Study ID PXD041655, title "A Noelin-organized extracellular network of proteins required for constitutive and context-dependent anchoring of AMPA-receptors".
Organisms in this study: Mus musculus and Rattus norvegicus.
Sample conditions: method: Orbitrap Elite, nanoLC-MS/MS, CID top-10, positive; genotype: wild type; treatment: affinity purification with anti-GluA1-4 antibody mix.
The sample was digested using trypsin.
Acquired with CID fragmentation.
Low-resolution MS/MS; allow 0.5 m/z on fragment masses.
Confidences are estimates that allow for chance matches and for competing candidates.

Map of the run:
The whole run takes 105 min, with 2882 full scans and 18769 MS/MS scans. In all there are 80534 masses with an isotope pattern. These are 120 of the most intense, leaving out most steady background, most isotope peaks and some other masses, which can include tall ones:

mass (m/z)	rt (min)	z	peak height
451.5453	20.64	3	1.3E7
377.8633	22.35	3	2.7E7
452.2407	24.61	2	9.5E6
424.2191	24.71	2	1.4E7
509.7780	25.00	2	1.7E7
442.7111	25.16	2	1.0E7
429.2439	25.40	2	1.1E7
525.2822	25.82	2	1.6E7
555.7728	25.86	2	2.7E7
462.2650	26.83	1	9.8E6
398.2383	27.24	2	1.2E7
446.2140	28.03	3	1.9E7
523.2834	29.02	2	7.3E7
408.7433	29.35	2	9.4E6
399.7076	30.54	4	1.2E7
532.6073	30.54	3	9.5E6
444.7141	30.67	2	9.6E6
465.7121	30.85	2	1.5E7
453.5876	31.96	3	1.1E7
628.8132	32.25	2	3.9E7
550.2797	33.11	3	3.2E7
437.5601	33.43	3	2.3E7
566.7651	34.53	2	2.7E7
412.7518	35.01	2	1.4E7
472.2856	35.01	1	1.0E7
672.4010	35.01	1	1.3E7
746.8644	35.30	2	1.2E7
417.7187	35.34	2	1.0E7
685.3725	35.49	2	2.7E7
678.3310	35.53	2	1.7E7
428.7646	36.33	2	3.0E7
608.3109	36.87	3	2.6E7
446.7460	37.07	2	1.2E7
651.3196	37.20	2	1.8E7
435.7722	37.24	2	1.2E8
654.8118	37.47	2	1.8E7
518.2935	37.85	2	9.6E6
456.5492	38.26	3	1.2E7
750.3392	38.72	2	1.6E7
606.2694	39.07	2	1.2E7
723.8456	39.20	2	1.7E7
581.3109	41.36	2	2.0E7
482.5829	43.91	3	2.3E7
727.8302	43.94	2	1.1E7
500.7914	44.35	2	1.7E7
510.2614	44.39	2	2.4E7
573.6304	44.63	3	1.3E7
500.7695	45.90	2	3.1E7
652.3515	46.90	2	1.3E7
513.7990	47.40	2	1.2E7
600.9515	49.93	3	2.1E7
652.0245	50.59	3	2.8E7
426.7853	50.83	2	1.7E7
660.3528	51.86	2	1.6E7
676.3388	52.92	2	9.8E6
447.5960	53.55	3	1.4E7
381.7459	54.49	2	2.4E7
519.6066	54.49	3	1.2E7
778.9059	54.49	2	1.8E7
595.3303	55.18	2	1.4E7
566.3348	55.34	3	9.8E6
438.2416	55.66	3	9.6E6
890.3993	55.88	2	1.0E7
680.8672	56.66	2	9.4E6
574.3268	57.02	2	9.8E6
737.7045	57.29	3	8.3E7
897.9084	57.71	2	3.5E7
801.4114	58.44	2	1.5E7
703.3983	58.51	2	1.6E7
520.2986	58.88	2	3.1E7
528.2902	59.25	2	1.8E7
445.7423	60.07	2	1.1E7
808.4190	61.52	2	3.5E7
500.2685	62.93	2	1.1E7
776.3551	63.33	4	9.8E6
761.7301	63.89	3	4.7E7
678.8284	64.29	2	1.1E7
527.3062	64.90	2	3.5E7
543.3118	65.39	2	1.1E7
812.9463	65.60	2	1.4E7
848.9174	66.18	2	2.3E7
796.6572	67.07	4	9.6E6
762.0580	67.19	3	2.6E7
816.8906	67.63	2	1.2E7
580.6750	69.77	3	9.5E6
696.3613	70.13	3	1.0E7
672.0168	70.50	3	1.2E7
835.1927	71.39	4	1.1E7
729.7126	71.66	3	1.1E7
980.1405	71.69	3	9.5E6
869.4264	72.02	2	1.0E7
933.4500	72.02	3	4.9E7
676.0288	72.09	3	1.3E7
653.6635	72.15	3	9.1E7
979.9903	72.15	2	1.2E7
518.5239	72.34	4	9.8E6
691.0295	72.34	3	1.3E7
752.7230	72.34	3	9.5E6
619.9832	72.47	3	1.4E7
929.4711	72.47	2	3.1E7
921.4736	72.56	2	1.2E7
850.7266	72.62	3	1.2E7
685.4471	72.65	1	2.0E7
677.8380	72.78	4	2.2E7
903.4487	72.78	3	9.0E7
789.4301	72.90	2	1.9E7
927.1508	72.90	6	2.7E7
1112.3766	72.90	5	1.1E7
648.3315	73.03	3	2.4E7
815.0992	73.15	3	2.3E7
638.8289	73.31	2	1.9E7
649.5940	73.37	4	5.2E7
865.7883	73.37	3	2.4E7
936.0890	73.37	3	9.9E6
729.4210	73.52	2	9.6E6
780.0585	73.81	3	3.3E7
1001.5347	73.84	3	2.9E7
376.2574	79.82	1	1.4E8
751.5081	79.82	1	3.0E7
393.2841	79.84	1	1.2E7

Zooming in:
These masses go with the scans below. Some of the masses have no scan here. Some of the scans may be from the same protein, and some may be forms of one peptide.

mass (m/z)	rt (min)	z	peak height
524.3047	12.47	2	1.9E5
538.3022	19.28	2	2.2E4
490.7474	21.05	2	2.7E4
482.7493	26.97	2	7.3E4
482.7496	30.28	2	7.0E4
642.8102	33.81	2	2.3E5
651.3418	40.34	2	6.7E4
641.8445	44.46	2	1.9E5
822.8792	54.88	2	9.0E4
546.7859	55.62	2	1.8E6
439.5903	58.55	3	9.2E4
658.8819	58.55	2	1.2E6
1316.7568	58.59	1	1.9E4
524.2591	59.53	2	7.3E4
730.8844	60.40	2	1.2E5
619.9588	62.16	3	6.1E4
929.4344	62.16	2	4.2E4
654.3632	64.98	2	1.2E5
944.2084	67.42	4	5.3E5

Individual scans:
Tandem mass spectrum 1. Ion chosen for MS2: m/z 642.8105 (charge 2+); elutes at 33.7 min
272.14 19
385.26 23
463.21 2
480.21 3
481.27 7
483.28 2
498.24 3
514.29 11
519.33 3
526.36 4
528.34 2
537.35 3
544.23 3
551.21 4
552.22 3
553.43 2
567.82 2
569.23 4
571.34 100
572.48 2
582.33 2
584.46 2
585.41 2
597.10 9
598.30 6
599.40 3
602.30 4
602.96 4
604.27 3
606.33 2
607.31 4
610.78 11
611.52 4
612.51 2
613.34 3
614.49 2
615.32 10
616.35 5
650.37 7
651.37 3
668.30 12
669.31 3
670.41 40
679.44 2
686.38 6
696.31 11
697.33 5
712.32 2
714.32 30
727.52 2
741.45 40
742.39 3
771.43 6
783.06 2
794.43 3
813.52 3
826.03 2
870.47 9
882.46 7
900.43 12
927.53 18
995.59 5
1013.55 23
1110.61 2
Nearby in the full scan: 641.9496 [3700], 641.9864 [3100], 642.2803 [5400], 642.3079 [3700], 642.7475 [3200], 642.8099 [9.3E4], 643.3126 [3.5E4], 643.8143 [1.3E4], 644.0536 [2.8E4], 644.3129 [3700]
Marked peaks: y(2) at 272.14 | y(3) at 385.26 | y(4) at 514.29 | y(5) at 571.34 | y(6) at 670.41 | y(7) at 741.45 | y(8) at 870.47 | y(9) at 927.53 | y(10)++ at 528.34 | b(6) at 544.23 | b(7) at 615.32 | b(8) at 714.32 | b(9) at 771.43 | b(10) at 900.43 | b(11) at 1013.55 | b(12) at 1110.61 | b(7)-H2O at 597.10 | b(8)-H2O at 696.31 | b(10)-H2O at 882.46 | a(8) at 686.38 | y(5) isotope at 572.48 | b(7) isotope at 616.35 | y(7) isotope at 742.39
Leading candidate: GGS(+27.99)QGEAVGELPR [0.80] / (+27.99)-GGSQGEAVGELPR [0.05]
The doubt is over which residue is modified.
Source protein: 2',3'-cyclic-nucleotide 3'-phosphodiesterase (Cnp, P16330)

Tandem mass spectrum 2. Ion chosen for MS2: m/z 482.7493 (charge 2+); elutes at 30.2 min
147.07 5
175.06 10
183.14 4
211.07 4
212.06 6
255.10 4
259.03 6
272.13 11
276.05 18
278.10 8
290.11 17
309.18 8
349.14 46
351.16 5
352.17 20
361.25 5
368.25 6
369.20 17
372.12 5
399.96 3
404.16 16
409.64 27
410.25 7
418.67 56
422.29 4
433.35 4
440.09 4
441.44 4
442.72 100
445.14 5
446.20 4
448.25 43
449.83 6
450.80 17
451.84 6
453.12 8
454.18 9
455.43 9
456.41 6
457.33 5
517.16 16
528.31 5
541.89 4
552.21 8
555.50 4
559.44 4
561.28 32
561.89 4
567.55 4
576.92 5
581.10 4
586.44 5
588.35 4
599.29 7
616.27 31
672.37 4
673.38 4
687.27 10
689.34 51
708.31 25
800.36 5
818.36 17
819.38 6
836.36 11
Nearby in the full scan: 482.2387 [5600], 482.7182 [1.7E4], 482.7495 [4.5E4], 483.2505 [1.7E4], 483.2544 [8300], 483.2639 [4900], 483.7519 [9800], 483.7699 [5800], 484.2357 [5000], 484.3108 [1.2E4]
Marked peaks: y(1) at 147.07 | y(2) at 278.10 | y(3) at 349.14 | y(4) at 448.25 | y(5) at 561.28 | y(6) at 708.31 | y(7) at 836.36 | y(7)++ at 418.67 | y(8)++ at 454.18 | b(4) at 404.16 | b(5) at 517.16 | b(6) at 616.27 | b(7) at 687.27 | b(8) at 818.36 | b(6)-NH3 at 599.29 | b(8)-H2O at 800.36
Leading candidate: GAQM(+15.99)IVAMK [0.99]
Source protein: Protein-serine O-palmitoleoyltransferase porcupine (Porcn, Q9JJJ7)

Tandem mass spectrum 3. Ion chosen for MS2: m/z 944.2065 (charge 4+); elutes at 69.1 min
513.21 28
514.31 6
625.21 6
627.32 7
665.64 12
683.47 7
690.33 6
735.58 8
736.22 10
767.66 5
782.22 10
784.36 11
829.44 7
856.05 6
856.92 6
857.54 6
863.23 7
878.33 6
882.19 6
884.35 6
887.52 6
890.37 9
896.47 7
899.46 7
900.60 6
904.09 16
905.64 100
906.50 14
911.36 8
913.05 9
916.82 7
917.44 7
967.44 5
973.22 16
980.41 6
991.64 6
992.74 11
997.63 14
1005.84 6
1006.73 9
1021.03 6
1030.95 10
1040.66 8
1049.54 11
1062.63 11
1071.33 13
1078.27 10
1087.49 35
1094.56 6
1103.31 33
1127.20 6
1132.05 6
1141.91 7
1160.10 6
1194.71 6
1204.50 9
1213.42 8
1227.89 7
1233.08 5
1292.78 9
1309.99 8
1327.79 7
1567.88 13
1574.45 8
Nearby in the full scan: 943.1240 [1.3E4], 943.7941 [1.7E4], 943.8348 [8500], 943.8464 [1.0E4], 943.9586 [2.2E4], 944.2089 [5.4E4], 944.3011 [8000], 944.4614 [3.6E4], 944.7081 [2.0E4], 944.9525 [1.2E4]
Marked peaks: y(4) at 513.21 | y(7) at 829.44 | y(19)++ at 1040.66 | y(24)+++ at 904.09 | b(29)+++ at 1087.49 | y(11)-NH3 at 1204.50 | b(8)-NH3 at 899.46 | y(4) isotope at 514.31
Leading candidate: ELEEETNAFNC(+57.02)RKAAMEALQSQALHATSQQPLR isolated at M+2 [0.40] / ELEEETN(+0.98)AFNC(+57.02)RKAAMEALQSQALHATSQQPLR isolated at M+1 [0.05] / something else [0.55]
Either deamidation, or the instrument picked a heavier isotope.
Source protein: Septin-8 (Septin8, Q8CHH9), if the peptide is right

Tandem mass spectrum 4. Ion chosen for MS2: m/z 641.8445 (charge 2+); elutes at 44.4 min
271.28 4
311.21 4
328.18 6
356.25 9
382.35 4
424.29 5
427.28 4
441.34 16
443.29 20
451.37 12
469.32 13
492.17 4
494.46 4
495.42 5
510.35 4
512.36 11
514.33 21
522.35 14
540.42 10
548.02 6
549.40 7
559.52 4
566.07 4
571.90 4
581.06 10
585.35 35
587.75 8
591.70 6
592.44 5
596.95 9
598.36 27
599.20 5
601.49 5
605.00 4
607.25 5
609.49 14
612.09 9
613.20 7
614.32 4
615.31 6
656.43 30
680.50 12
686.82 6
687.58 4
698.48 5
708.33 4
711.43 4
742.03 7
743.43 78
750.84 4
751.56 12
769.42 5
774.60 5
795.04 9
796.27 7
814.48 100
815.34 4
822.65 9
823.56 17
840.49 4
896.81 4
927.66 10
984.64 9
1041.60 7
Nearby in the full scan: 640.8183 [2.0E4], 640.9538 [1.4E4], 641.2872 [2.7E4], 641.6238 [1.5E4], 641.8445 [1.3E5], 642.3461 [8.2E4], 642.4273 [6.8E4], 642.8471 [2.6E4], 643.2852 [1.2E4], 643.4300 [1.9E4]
Marked peaks: y(4) at 443.29 | y(5) at 514.33 | y(6) at 585.35 | y(7) at 656.43 | y(8) at 743.43 | y(9) at 814.48 | y(10) at 927.66 | y(11) at 984.64 | y(12) at 1041.60 | b(5) at 356.25 | b(6) at 469.32 | b(7) at 540.42 | b(9) at 698.48 | b(10) at 769.42 | b(11) at 840.49 | b(6)-H2O at 451.37 | b(7)-H2O at 522.35 | b(9)-H2O at 680.50 | b(10)-H2O at 751.56 | a(4) at 271.28 | a(5) at 328.18 | a(6) at 441.34 | a(7) or y(12)-H2O++ at 512.36 | y(9) isotope at 815.34
Leading candidate: LGAGGLASAAAS(-18.01)AQR [0.85] / something else [0.15]
Source protein: Proline-rich transmembrane protein 1 (Prrt1, O35449)

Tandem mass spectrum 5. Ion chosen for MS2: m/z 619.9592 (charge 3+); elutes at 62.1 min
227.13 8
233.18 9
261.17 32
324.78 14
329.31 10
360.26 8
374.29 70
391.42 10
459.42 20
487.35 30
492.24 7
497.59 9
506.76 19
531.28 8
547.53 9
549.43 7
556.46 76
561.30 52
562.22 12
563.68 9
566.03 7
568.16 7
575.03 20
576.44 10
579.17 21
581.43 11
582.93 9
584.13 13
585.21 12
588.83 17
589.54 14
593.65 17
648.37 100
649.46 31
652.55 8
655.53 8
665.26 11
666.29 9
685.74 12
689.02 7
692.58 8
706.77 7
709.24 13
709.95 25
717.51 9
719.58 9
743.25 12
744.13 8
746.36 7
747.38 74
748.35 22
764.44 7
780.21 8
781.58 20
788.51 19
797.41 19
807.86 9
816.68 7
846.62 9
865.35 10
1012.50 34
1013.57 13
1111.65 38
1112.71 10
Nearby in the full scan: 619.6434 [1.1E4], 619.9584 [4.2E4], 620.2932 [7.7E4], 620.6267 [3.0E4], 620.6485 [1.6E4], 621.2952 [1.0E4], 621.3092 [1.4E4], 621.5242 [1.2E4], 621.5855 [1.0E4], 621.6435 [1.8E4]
Marked peaks: y(4) at 561.30 | y(5) at 648.37 | y(5)++ at 324.78 | y(6) at 747.38 | y(6)++ at 374.29 | y(8)++ at 497.59 | y(13)++ at 797.41 | b(7) at 865.35 | b(8) at 1012.50 | b(8)++ at 506.76 | b(9) at 1111.65 | b(9)++ at 556.46 | b(9)-H2O++ at 547.53 | b(12)-H2O++ at 689.02 | y(4) isotope at 562.22 | y(6) isotope at 748.35 | b(8) isotope at 1013.57 | b(9) isotope at 1112.71
Leading candidate: TYQTLEEFVVSPC(+57.02)ER [0.99]
Source protein: Brorin (Vwc2, Q8C8N3)

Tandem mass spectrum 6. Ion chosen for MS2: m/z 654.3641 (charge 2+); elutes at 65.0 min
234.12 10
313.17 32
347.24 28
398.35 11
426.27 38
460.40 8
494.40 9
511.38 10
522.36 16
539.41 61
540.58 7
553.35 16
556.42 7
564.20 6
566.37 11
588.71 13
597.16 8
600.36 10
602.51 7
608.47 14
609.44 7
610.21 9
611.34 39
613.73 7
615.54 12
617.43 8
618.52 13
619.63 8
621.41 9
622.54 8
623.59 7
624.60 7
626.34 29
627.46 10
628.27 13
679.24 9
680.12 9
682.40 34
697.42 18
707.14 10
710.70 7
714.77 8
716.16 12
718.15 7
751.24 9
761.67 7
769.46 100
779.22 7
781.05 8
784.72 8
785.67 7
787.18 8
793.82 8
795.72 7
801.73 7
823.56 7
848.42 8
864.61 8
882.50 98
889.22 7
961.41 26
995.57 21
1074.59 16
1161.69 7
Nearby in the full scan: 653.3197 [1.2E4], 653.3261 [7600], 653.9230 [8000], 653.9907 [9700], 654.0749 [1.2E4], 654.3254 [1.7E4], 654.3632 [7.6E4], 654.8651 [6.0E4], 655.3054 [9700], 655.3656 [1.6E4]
Marked peaks: y(2) at 234.12 | y(3) at 347.24 | y(4) at 460.40 | y(5) at 611.34 | y(6) at 682.40 | y(7) at 769.46 | y(8) at 882.50 | y(9) at 995.57 | b(3) at 313.17 | b(4) at 426.27 | b(5) at 539.41 | b(6) at 626.34 | b(7) at 697.42 | b(8) at 848.42 | b(9) at 961.41 | b(10) at 1074.59 | b(11) at 1161.69 | b(5)-NH3 at 522.36 | b(6)-H2O at 608.47 | a(4) at 398.35 | a(5) at 511.38 | b(5) isotope at 540.58 | b(6) isotope at 627.46
Leading candidate: LAQILSAC(+47.98)ILSK [0.90]
Source protein: Protein-serine O-palmitoleoyltransferase porcupine (Porcn, Q9JJJ7)

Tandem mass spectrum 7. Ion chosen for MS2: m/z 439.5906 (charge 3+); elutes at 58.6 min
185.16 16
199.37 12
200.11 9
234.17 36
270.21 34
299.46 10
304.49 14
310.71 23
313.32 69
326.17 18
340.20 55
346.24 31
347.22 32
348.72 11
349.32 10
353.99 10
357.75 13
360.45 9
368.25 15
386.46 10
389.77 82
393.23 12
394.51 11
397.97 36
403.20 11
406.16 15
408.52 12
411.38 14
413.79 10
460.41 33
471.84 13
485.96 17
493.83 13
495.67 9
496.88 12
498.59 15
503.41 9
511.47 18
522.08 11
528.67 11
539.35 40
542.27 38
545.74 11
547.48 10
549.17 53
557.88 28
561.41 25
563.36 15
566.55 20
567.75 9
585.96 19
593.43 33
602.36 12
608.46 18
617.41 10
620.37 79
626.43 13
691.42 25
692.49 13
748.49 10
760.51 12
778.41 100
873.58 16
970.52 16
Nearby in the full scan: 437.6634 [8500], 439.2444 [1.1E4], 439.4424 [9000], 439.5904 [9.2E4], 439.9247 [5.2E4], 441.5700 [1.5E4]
Relative to scan 6, the neutral mass is about 9.04 Da heavier. Shared peaks include that scan's b(3), b(5), b(6), y(2), y(3) and y(4). Moved by the same mass: that scan's b(9) to 970.52, y(5) to 620.37, y(6) to 691.42, y(7) to 778.41.
Marked peaks: y(2) at 234.17 | y(3) at 347.22 | y(4) at 460.41 | y(5) at 620.37 | y(5)++ at 310.71 | y(6) at 691.42 | y(6)++ at 346.24 | y(7) at 778.41 | y(7)++ at 389.77 | b(2) at 185.16 | b(3) at 313.32 | b(5) at 539.35 | b(6) at 626.43 | b(7)++ at 349.32 | b(9) at 970.52 | b(9)++ at 485.96 | b(10)++ at 542.27 | b(11)++ at 585.96 | b(7)-H2O++ at 340.20 | y(11)++ or y(5)-H2O at 602.36 | y(6) isotope at 692.49
Leading candidate: LAQILSAC(+57.02)ILSK [0.99]
Source protein: Protein-serine O-palmitoleoyltransferase porcupine (Porcn, Q9JJJ7)

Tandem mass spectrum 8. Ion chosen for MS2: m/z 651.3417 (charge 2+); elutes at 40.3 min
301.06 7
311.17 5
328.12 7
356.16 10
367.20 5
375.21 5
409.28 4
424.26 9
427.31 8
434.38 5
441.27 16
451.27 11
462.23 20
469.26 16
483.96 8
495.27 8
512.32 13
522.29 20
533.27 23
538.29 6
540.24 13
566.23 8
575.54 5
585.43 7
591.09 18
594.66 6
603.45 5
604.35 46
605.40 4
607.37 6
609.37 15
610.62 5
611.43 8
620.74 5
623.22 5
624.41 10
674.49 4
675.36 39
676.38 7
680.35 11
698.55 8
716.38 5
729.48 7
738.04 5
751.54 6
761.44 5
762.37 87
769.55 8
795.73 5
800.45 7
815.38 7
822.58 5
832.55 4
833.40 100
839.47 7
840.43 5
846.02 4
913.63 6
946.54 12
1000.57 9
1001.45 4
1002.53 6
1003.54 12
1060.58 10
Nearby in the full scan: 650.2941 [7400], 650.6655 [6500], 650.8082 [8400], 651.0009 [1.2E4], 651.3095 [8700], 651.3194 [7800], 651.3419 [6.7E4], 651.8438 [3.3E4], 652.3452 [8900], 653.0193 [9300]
Compared with scan 4, the neutral mass is about 18.99 Da heavier. Shared peaks include that scan's b(5), b(6), b(7), b(10) and b(11). Shifted by that mass: that scan's y(4) to 462.23, y(5) to 533.27, y(6) to 604.35, y(7) to 675.36, y(8) to 762.37.
Marked peaks: y(3) at 375.21 | y(4) at 462.23 | y(5) at 533.27 | y(6) at 604.35 | y(7) at 675.36 | y(8) at 762.37 | y(9) at 833.40 | y(10) at 946.54 | y(11) at 1003.54 | y(12) at 1060.58 | y(13)++ at 566.23 | b(5) at 356.16 | b(6) at 469.26 | b(7) at 540.24 | b(10) at 769.55 | b(11) at 840.43 | y(9)-H2O at 815.38 | b(6)-H2O at 451.27 | b(7)-H2O at 522.29 | b(8)-H2O at 609.37 | b(9)-H2O at 680.35 | a(5) at 328.12 | a(6) at 441.27 | a(7) at 512.32 | y(6) isotope at 605.40 | y(7) isotope at 676.38
Leading candidate: LGAGGLASAAASAQ(+0.98)R [0.95]
Source protein: Proline-rich transmembrane protein 1 (Prrt1, O35449)

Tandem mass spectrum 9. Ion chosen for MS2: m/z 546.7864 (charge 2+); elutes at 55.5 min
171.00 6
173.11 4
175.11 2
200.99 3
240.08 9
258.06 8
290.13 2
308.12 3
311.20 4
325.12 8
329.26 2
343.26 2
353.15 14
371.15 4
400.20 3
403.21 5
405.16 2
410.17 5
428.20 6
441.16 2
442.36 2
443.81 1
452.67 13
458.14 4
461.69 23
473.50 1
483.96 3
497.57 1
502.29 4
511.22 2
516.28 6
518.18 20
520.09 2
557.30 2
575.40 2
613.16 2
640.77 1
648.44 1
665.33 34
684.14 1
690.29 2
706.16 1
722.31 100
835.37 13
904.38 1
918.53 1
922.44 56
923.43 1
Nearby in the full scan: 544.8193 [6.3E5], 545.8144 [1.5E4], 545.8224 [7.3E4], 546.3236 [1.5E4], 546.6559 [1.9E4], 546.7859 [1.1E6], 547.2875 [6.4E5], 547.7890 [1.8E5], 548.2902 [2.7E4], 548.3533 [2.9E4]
Marked peaks: y(1) at 175.11 | y(2) at 290.13 | y(3) at 403.21 | y(4) at 518.18 | y(5) at 665.33 | y(6) at 722.31 | y(7) at 835.37 | y(8) at 922.44 | y(8)++ at 461.69 | y(9)++ at 511.22 | b(2) at 171.00 | b(3) at 258.06 | b(4) at 371.15 | b(5) at 428.20 | b(6) at 575.40 | b(7) at 690.29 | y(8)-H2O++ at 452.67 | b(3)-H2O at 240.08 | b(4)-H2O at 353.15 | b(5)-H2O at 410.17 | b(6)-H2O at 557.30 | a(4) at 343.26 | a(5) at 400.20 | y(8) isotope at 923.43
Leading candidate: AVSLGFDLDR [0.99]
Source protein: Protein-serine O-palmitoleoyltransferase porcupine (Porcn, Q9JJJ7)

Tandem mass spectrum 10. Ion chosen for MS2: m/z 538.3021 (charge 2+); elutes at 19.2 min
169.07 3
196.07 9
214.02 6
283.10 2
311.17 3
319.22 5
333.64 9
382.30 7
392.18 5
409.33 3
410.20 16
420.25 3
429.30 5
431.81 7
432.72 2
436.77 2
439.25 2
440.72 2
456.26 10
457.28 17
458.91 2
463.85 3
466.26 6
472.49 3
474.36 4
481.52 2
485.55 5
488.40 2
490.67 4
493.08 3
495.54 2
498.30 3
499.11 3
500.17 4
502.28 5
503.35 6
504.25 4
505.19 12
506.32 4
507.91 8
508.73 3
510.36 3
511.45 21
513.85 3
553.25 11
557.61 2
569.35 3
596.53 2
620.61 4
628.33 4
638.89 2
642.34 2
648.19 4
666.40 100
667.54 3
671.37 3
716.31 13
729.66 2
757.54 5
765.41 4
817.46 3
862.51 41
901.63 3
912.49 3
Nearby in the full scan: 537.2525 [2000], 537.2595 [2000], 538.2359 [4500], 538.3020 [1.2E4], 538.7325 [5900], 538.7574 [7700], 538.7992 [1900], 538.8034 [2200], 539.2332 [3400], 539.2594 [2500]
Marked peaks: y(3) at 319.22 | y(4) at 456.26 | y(5) at 569.35 | y(6) at 666.40 | y(6)++ at 333.64 | y(7) at 765.41 | y(8) at 862.51 | b(3) at 311.17 | b(4) at 410.20 | b(7) at 757.54 | b(9) at 901.63 | y(4)-NH3 at 439.25 | b(2)-H2O at 196.07 | b(4)-H2O at 392.18 | a(4) at 382.30 | y(6) isotope at 667.54
Leading candidate: (+27.99)-GKPVPIHGSR [0.65] / GK(+27.99)PVPIHGSR [0.20] / something else [0.15]
The doubt is over which residue is modified.
Source protein: 2',3'-cyclic-nucleotide 3'-phosphodiesterase (Cnp, P16330)

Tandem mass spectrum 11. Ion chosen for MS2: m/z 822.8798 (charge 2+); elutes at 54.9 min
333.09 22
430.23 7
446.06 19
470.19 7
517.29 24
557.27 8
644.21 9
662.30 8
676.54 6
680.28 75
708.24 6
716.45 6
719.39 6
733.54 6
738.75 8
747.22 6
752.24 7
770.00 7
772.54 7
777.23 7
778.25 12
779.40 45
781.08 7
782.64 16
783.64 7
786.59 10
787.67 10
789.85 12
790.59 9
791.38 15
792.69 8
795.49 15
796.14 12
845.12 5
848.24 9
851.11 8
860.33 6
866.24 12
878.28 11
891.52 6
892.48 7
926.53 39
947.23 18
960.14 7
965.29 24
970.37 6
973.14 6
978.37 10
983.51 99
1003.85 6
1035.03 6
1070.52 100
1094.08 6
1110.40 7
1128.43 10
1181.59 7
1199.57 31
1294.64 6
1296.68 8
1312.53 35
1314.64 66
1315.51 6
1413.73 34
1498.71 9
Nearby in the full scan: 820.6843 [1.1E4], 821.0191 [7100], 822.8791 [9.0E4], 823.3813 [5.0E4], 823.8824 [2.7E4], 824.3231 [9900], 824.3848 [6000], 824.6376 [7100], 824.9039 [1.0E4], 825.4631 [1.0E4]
Marked peaks: y(3) at 333.09 | y(5) at 517.29 | y(6) at 680.28 | y(7) at 779.40 | y(8) at 926.53 | y(9) at 983.51 | y(10) at 1070.52 | y(11) at 1199.57 | y(12) at 1314.64 | y(13) at 1413.73 | b(4) at 446.06 | b(8) at 866.24 | b(9) at 965.29 | b(10) at 1128.43 | b(12) at 1312.53 | b(14) at 1498.71 | b(5)-H2O at 557.27 | b(6)-H2O at 644.21 | b(8)-H2O at 848.24 | b(10)-H2O at 1110.40 | b(12)-H2O at 1294.64 | y(12) isotope at 1315.51
Leading candidate: GC(+71.04)VDESGFVYAIGEK [0.75] / something else [0.25]
Source protein: Brorin (Vwc2, Q8C8N3), if the peptide is right

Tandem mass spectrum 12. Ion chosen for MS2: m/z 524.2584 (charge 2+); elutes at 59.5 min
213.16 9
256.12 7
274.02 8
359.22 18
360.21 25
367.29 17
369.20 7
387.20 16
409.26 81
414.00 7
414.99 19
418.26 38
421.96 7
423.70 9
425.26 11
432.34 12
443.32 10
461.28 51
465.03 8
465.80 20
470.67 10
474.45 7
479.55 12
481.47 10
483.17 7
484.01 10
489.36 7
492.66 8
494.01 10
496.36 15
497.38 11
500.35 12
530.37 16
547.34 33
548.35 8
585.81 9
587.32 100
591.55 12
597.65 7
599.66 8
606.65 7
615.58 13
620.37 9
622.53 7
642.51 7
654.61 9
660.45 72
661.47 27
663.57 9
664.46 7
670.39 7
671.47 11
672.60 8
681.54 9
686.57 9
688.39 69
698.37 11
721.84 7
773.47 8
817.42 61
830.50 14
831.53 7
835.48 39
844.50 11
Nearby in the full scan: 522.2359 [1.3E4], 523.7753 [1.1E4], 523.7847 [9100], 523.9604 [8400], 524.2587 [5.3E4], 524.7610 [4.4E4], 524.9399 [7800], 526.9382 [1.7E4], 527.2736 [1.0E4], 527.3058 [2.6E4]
Marked peaks: y(3) at 367.29 | y(4) at 530.37 | y(5) at 587.32 | y(6) at 688.39 | y(7) at 835.48 | y(7)++ at 418.26 | b(2) at 213.16 | b(3) at 360.21 | b(4) at 461.28 | b(7) at 844.50 | y(6)-H2O at 670.39 | b(4)-H2O at 443.32 | b(5)-H2O at 500.35
Leading candidate: (+27.99)-AIFTGYYGK [0.85] / something else [0.15]
Source protein: 2',3'-cyclic-nucleotide 3'-phosphodiesterase (Cnp, P16330)

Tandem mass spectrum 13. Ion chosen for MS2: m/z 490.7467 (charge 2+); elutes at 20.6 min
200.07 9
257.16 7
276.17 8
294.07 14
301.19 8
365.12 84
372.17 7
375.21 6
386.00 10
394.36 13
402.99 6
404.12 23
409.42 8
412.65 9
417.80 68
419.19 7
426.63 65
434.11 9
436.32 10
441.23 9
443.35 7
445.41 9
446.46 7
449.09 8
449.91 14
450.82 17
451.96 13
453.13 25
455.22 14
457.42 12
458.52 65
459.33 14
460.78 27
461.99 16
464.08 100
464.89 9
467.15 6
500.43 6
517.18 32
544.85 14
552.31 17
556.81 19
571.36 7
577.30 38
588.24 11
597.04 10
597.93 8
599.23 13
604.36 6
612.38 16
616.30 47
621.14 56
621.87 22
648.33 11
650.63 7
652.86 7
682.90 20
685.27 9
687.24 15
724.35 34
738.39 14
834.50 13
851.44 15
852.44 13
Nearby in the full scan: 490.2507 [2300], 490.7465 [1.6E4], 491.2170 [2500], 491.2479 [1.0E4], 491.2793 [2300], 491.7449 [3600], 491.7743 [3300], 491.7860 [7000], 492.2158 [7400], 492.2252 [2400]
Compared with scan 2, the neutral mass is about 15.99 Da heavier. Recurring here: that scan's b(4), b(5), b(6) and b(7). Moved by the same mass: that scan's y(2) to 294.07, y(3) to 365.12, y(4) to 464.08, y(5) to 577.30, y(6) to 724.35.
Marked peaks: y(2) at 294.07 | y(3) at 365.12 | y(4) at 464.08 | y(5) at 577.30 | y(6) at 724.35 | y(7)++ at 426.63 | b(3) at 257.16 | b(4) at 404.12 | b(5) at 517.18 | b(6) at 616.30 | b(7) at 687.24 | y(2)-H2O at 276.17 | b(6)-NH3 at 599.23 | a(6) at 588.24 | y(4) isotope at 464.89
Leading candidate: GAQM(+15.99)IVAM(+15.99)K [0.99]
Source protein: Protein-serine O-palmitoleoyltransferase porcupine (Porcn, Q9JJJ7)

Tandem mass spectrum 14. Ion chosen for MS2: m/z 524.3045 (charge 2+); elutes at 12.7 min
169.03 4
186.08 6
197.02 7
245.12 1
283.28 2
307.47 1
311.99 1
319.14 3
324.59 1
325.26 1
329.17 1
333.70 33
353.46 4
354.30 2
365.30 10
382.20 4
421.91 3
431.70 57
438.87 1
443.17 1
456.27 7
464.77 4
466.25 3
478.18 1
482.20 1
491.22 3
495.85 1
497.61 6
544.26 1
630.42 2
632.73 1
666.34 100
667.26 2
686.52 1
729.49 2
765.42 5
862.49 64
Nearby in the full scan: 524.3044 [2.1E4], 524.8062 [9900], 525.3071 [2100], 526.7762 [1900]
Marked peaks: y(3) at 319.14 | y(4) at 456.27 | y(6) at 666.34 | y(6)++ at 333.70 | y(7) at 765.42 | y(8) at 862.49 | y(8)++ at 431.70 | b(2) at 186.08 | b(3) at 283.28 | b(4) at 382.20 | b(7) at 729.49 | b(2)-NH3 at 169.03 | b(4)-NH3 or b(7)++ at 365.30 | y(6) isotope at 667.26
Leading candidate: GKPVPIHGSR [0.99]
Source protein: 2',3'-cyclic-nucleotide 3'-phosphodiesterase (Cnp, P16330)

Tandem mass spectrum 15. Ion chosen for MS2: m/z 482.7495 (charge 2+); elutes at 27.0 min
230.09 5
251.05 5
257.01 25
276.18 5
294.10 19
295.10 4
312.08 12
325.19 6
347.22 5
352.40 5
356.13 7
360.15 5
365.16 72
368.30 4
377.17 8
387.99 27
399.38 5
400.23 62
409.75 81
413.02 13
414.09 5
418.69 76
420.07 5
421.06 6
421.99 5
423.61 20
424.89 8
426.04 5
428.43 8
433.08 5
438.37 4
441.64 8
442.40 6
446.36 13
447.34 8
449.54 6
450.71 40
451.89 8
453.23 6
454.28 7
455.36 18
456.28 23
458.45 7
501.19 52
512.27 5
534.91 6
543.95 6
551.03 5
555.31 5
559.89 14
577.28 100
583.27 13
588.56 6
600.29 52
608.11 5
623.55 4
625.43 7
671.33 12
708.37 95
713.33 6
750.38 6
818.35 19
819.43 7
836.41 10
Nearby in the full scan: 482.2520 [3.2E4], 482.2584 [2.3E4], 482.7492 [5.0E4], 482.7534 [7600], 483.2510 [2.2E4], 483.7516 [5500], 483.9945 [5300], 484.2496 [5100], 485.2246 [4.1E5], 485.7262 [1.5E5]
Same precursor as scan 2, but 3 min earlier. A modification may sit on another residue here, which would move the fragments between the two sites. Recurring here: that scan's b(8), y(6), y(7) and y(7)++.
Marked peaks: y(2) at 294.10 | y(3) at 365.16 | y(5) at 577.28 | y(6) at 708.37 | y(7) at 836.41 | y(7)++ at 418.69 | b(3) at 257.01 | b(4) at 387.99 | b(5) at 501.19 | b(6) at 600.29 | b(7) at 671.33 | b(8) at 818.35 | y(2)-H2O at 276.18 | y(3)-H2O at 347.22 | b(6)-NH3 at 583.27 | a(4) at 360.15
Leading candidate: GAQMIVAM(+15.99)K [0.99]
Source protein: Protein-serine O-palmitoleoyltransferase porcupine (Porcn, Q9JJJ7)

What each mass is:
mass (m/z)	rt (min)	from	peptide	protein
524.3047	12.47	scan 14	GKPVPIHGSR	Cnp
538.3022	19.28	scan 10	(+27.99)-GKPVPIHGSR (site uncertain)	Cnp
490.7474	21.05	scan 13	GAQM(+15.99)IVAM(+15.99)K	Porcn
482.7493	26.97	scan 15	GAQMIVAM(+15.99)K	Porcn
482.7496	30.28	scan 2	GAQM(+15.99)IVAMK	Porcn
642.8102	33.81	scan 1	GGS(+27.99)QGEAVGELPR (site uncertain)	Cnp
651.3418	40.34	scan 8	LGAGGLASAAASAQ(+0.98)R	Prrt1
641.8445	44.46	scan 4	LGAGGLASAAAS(-18.01)AQR	Prrt1
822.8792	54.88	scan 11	GC(+71.04)VDESGFVYAIGEK (uncertain)	Vwc2, if the peptide is right
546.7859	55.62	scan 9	AVSLGFDLDR	Porcn
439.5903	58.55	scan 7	LAQILSAC(+57.02)ILSK	Porcn
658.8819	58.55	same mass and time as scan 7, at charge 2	LAQILSAC(+57.02)ILSK	Porcn
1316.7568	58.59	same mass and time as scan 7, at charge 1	LAQILSAC(+57.02)ILSK	Porcn
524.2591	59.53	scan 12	(+27.99)-AIFTGYYGK	Cnp
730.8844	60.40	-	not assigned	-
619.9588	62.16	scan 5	TYQTLEEFVVSPC(+57.02)ER	Vwc2
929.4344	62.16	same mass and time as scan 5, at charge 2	TYQTLEEFVVSPC(+57.02)ER	Vwc2
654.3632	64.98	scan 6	LAQILSAC(+47.98)ILSK	Porcn
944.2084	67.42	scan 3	ELEEETNAFNC(+57.02)RKAAMEALQSQALHATSQQPLR isolated at M+2 (only a guess)	Septin8, if the peptide is right

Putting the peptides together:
- Scans 1, 10, 12 and 14: 3 peptides of 2',3'-cyclic-nucleotide 3'-phosphodiesterase (Cnp, P16330). These scans cover residues 356-368 and 391-409 of its 420 residues.
- Scans 2, 6, 7, 9, 13 and 15: 3 peptides of Protein-serine O-palmitoleoyltransferase porcupine (Porcn, Q9JJJ7). These scans cover residues 125-143 and 368-379 of its 461 residues.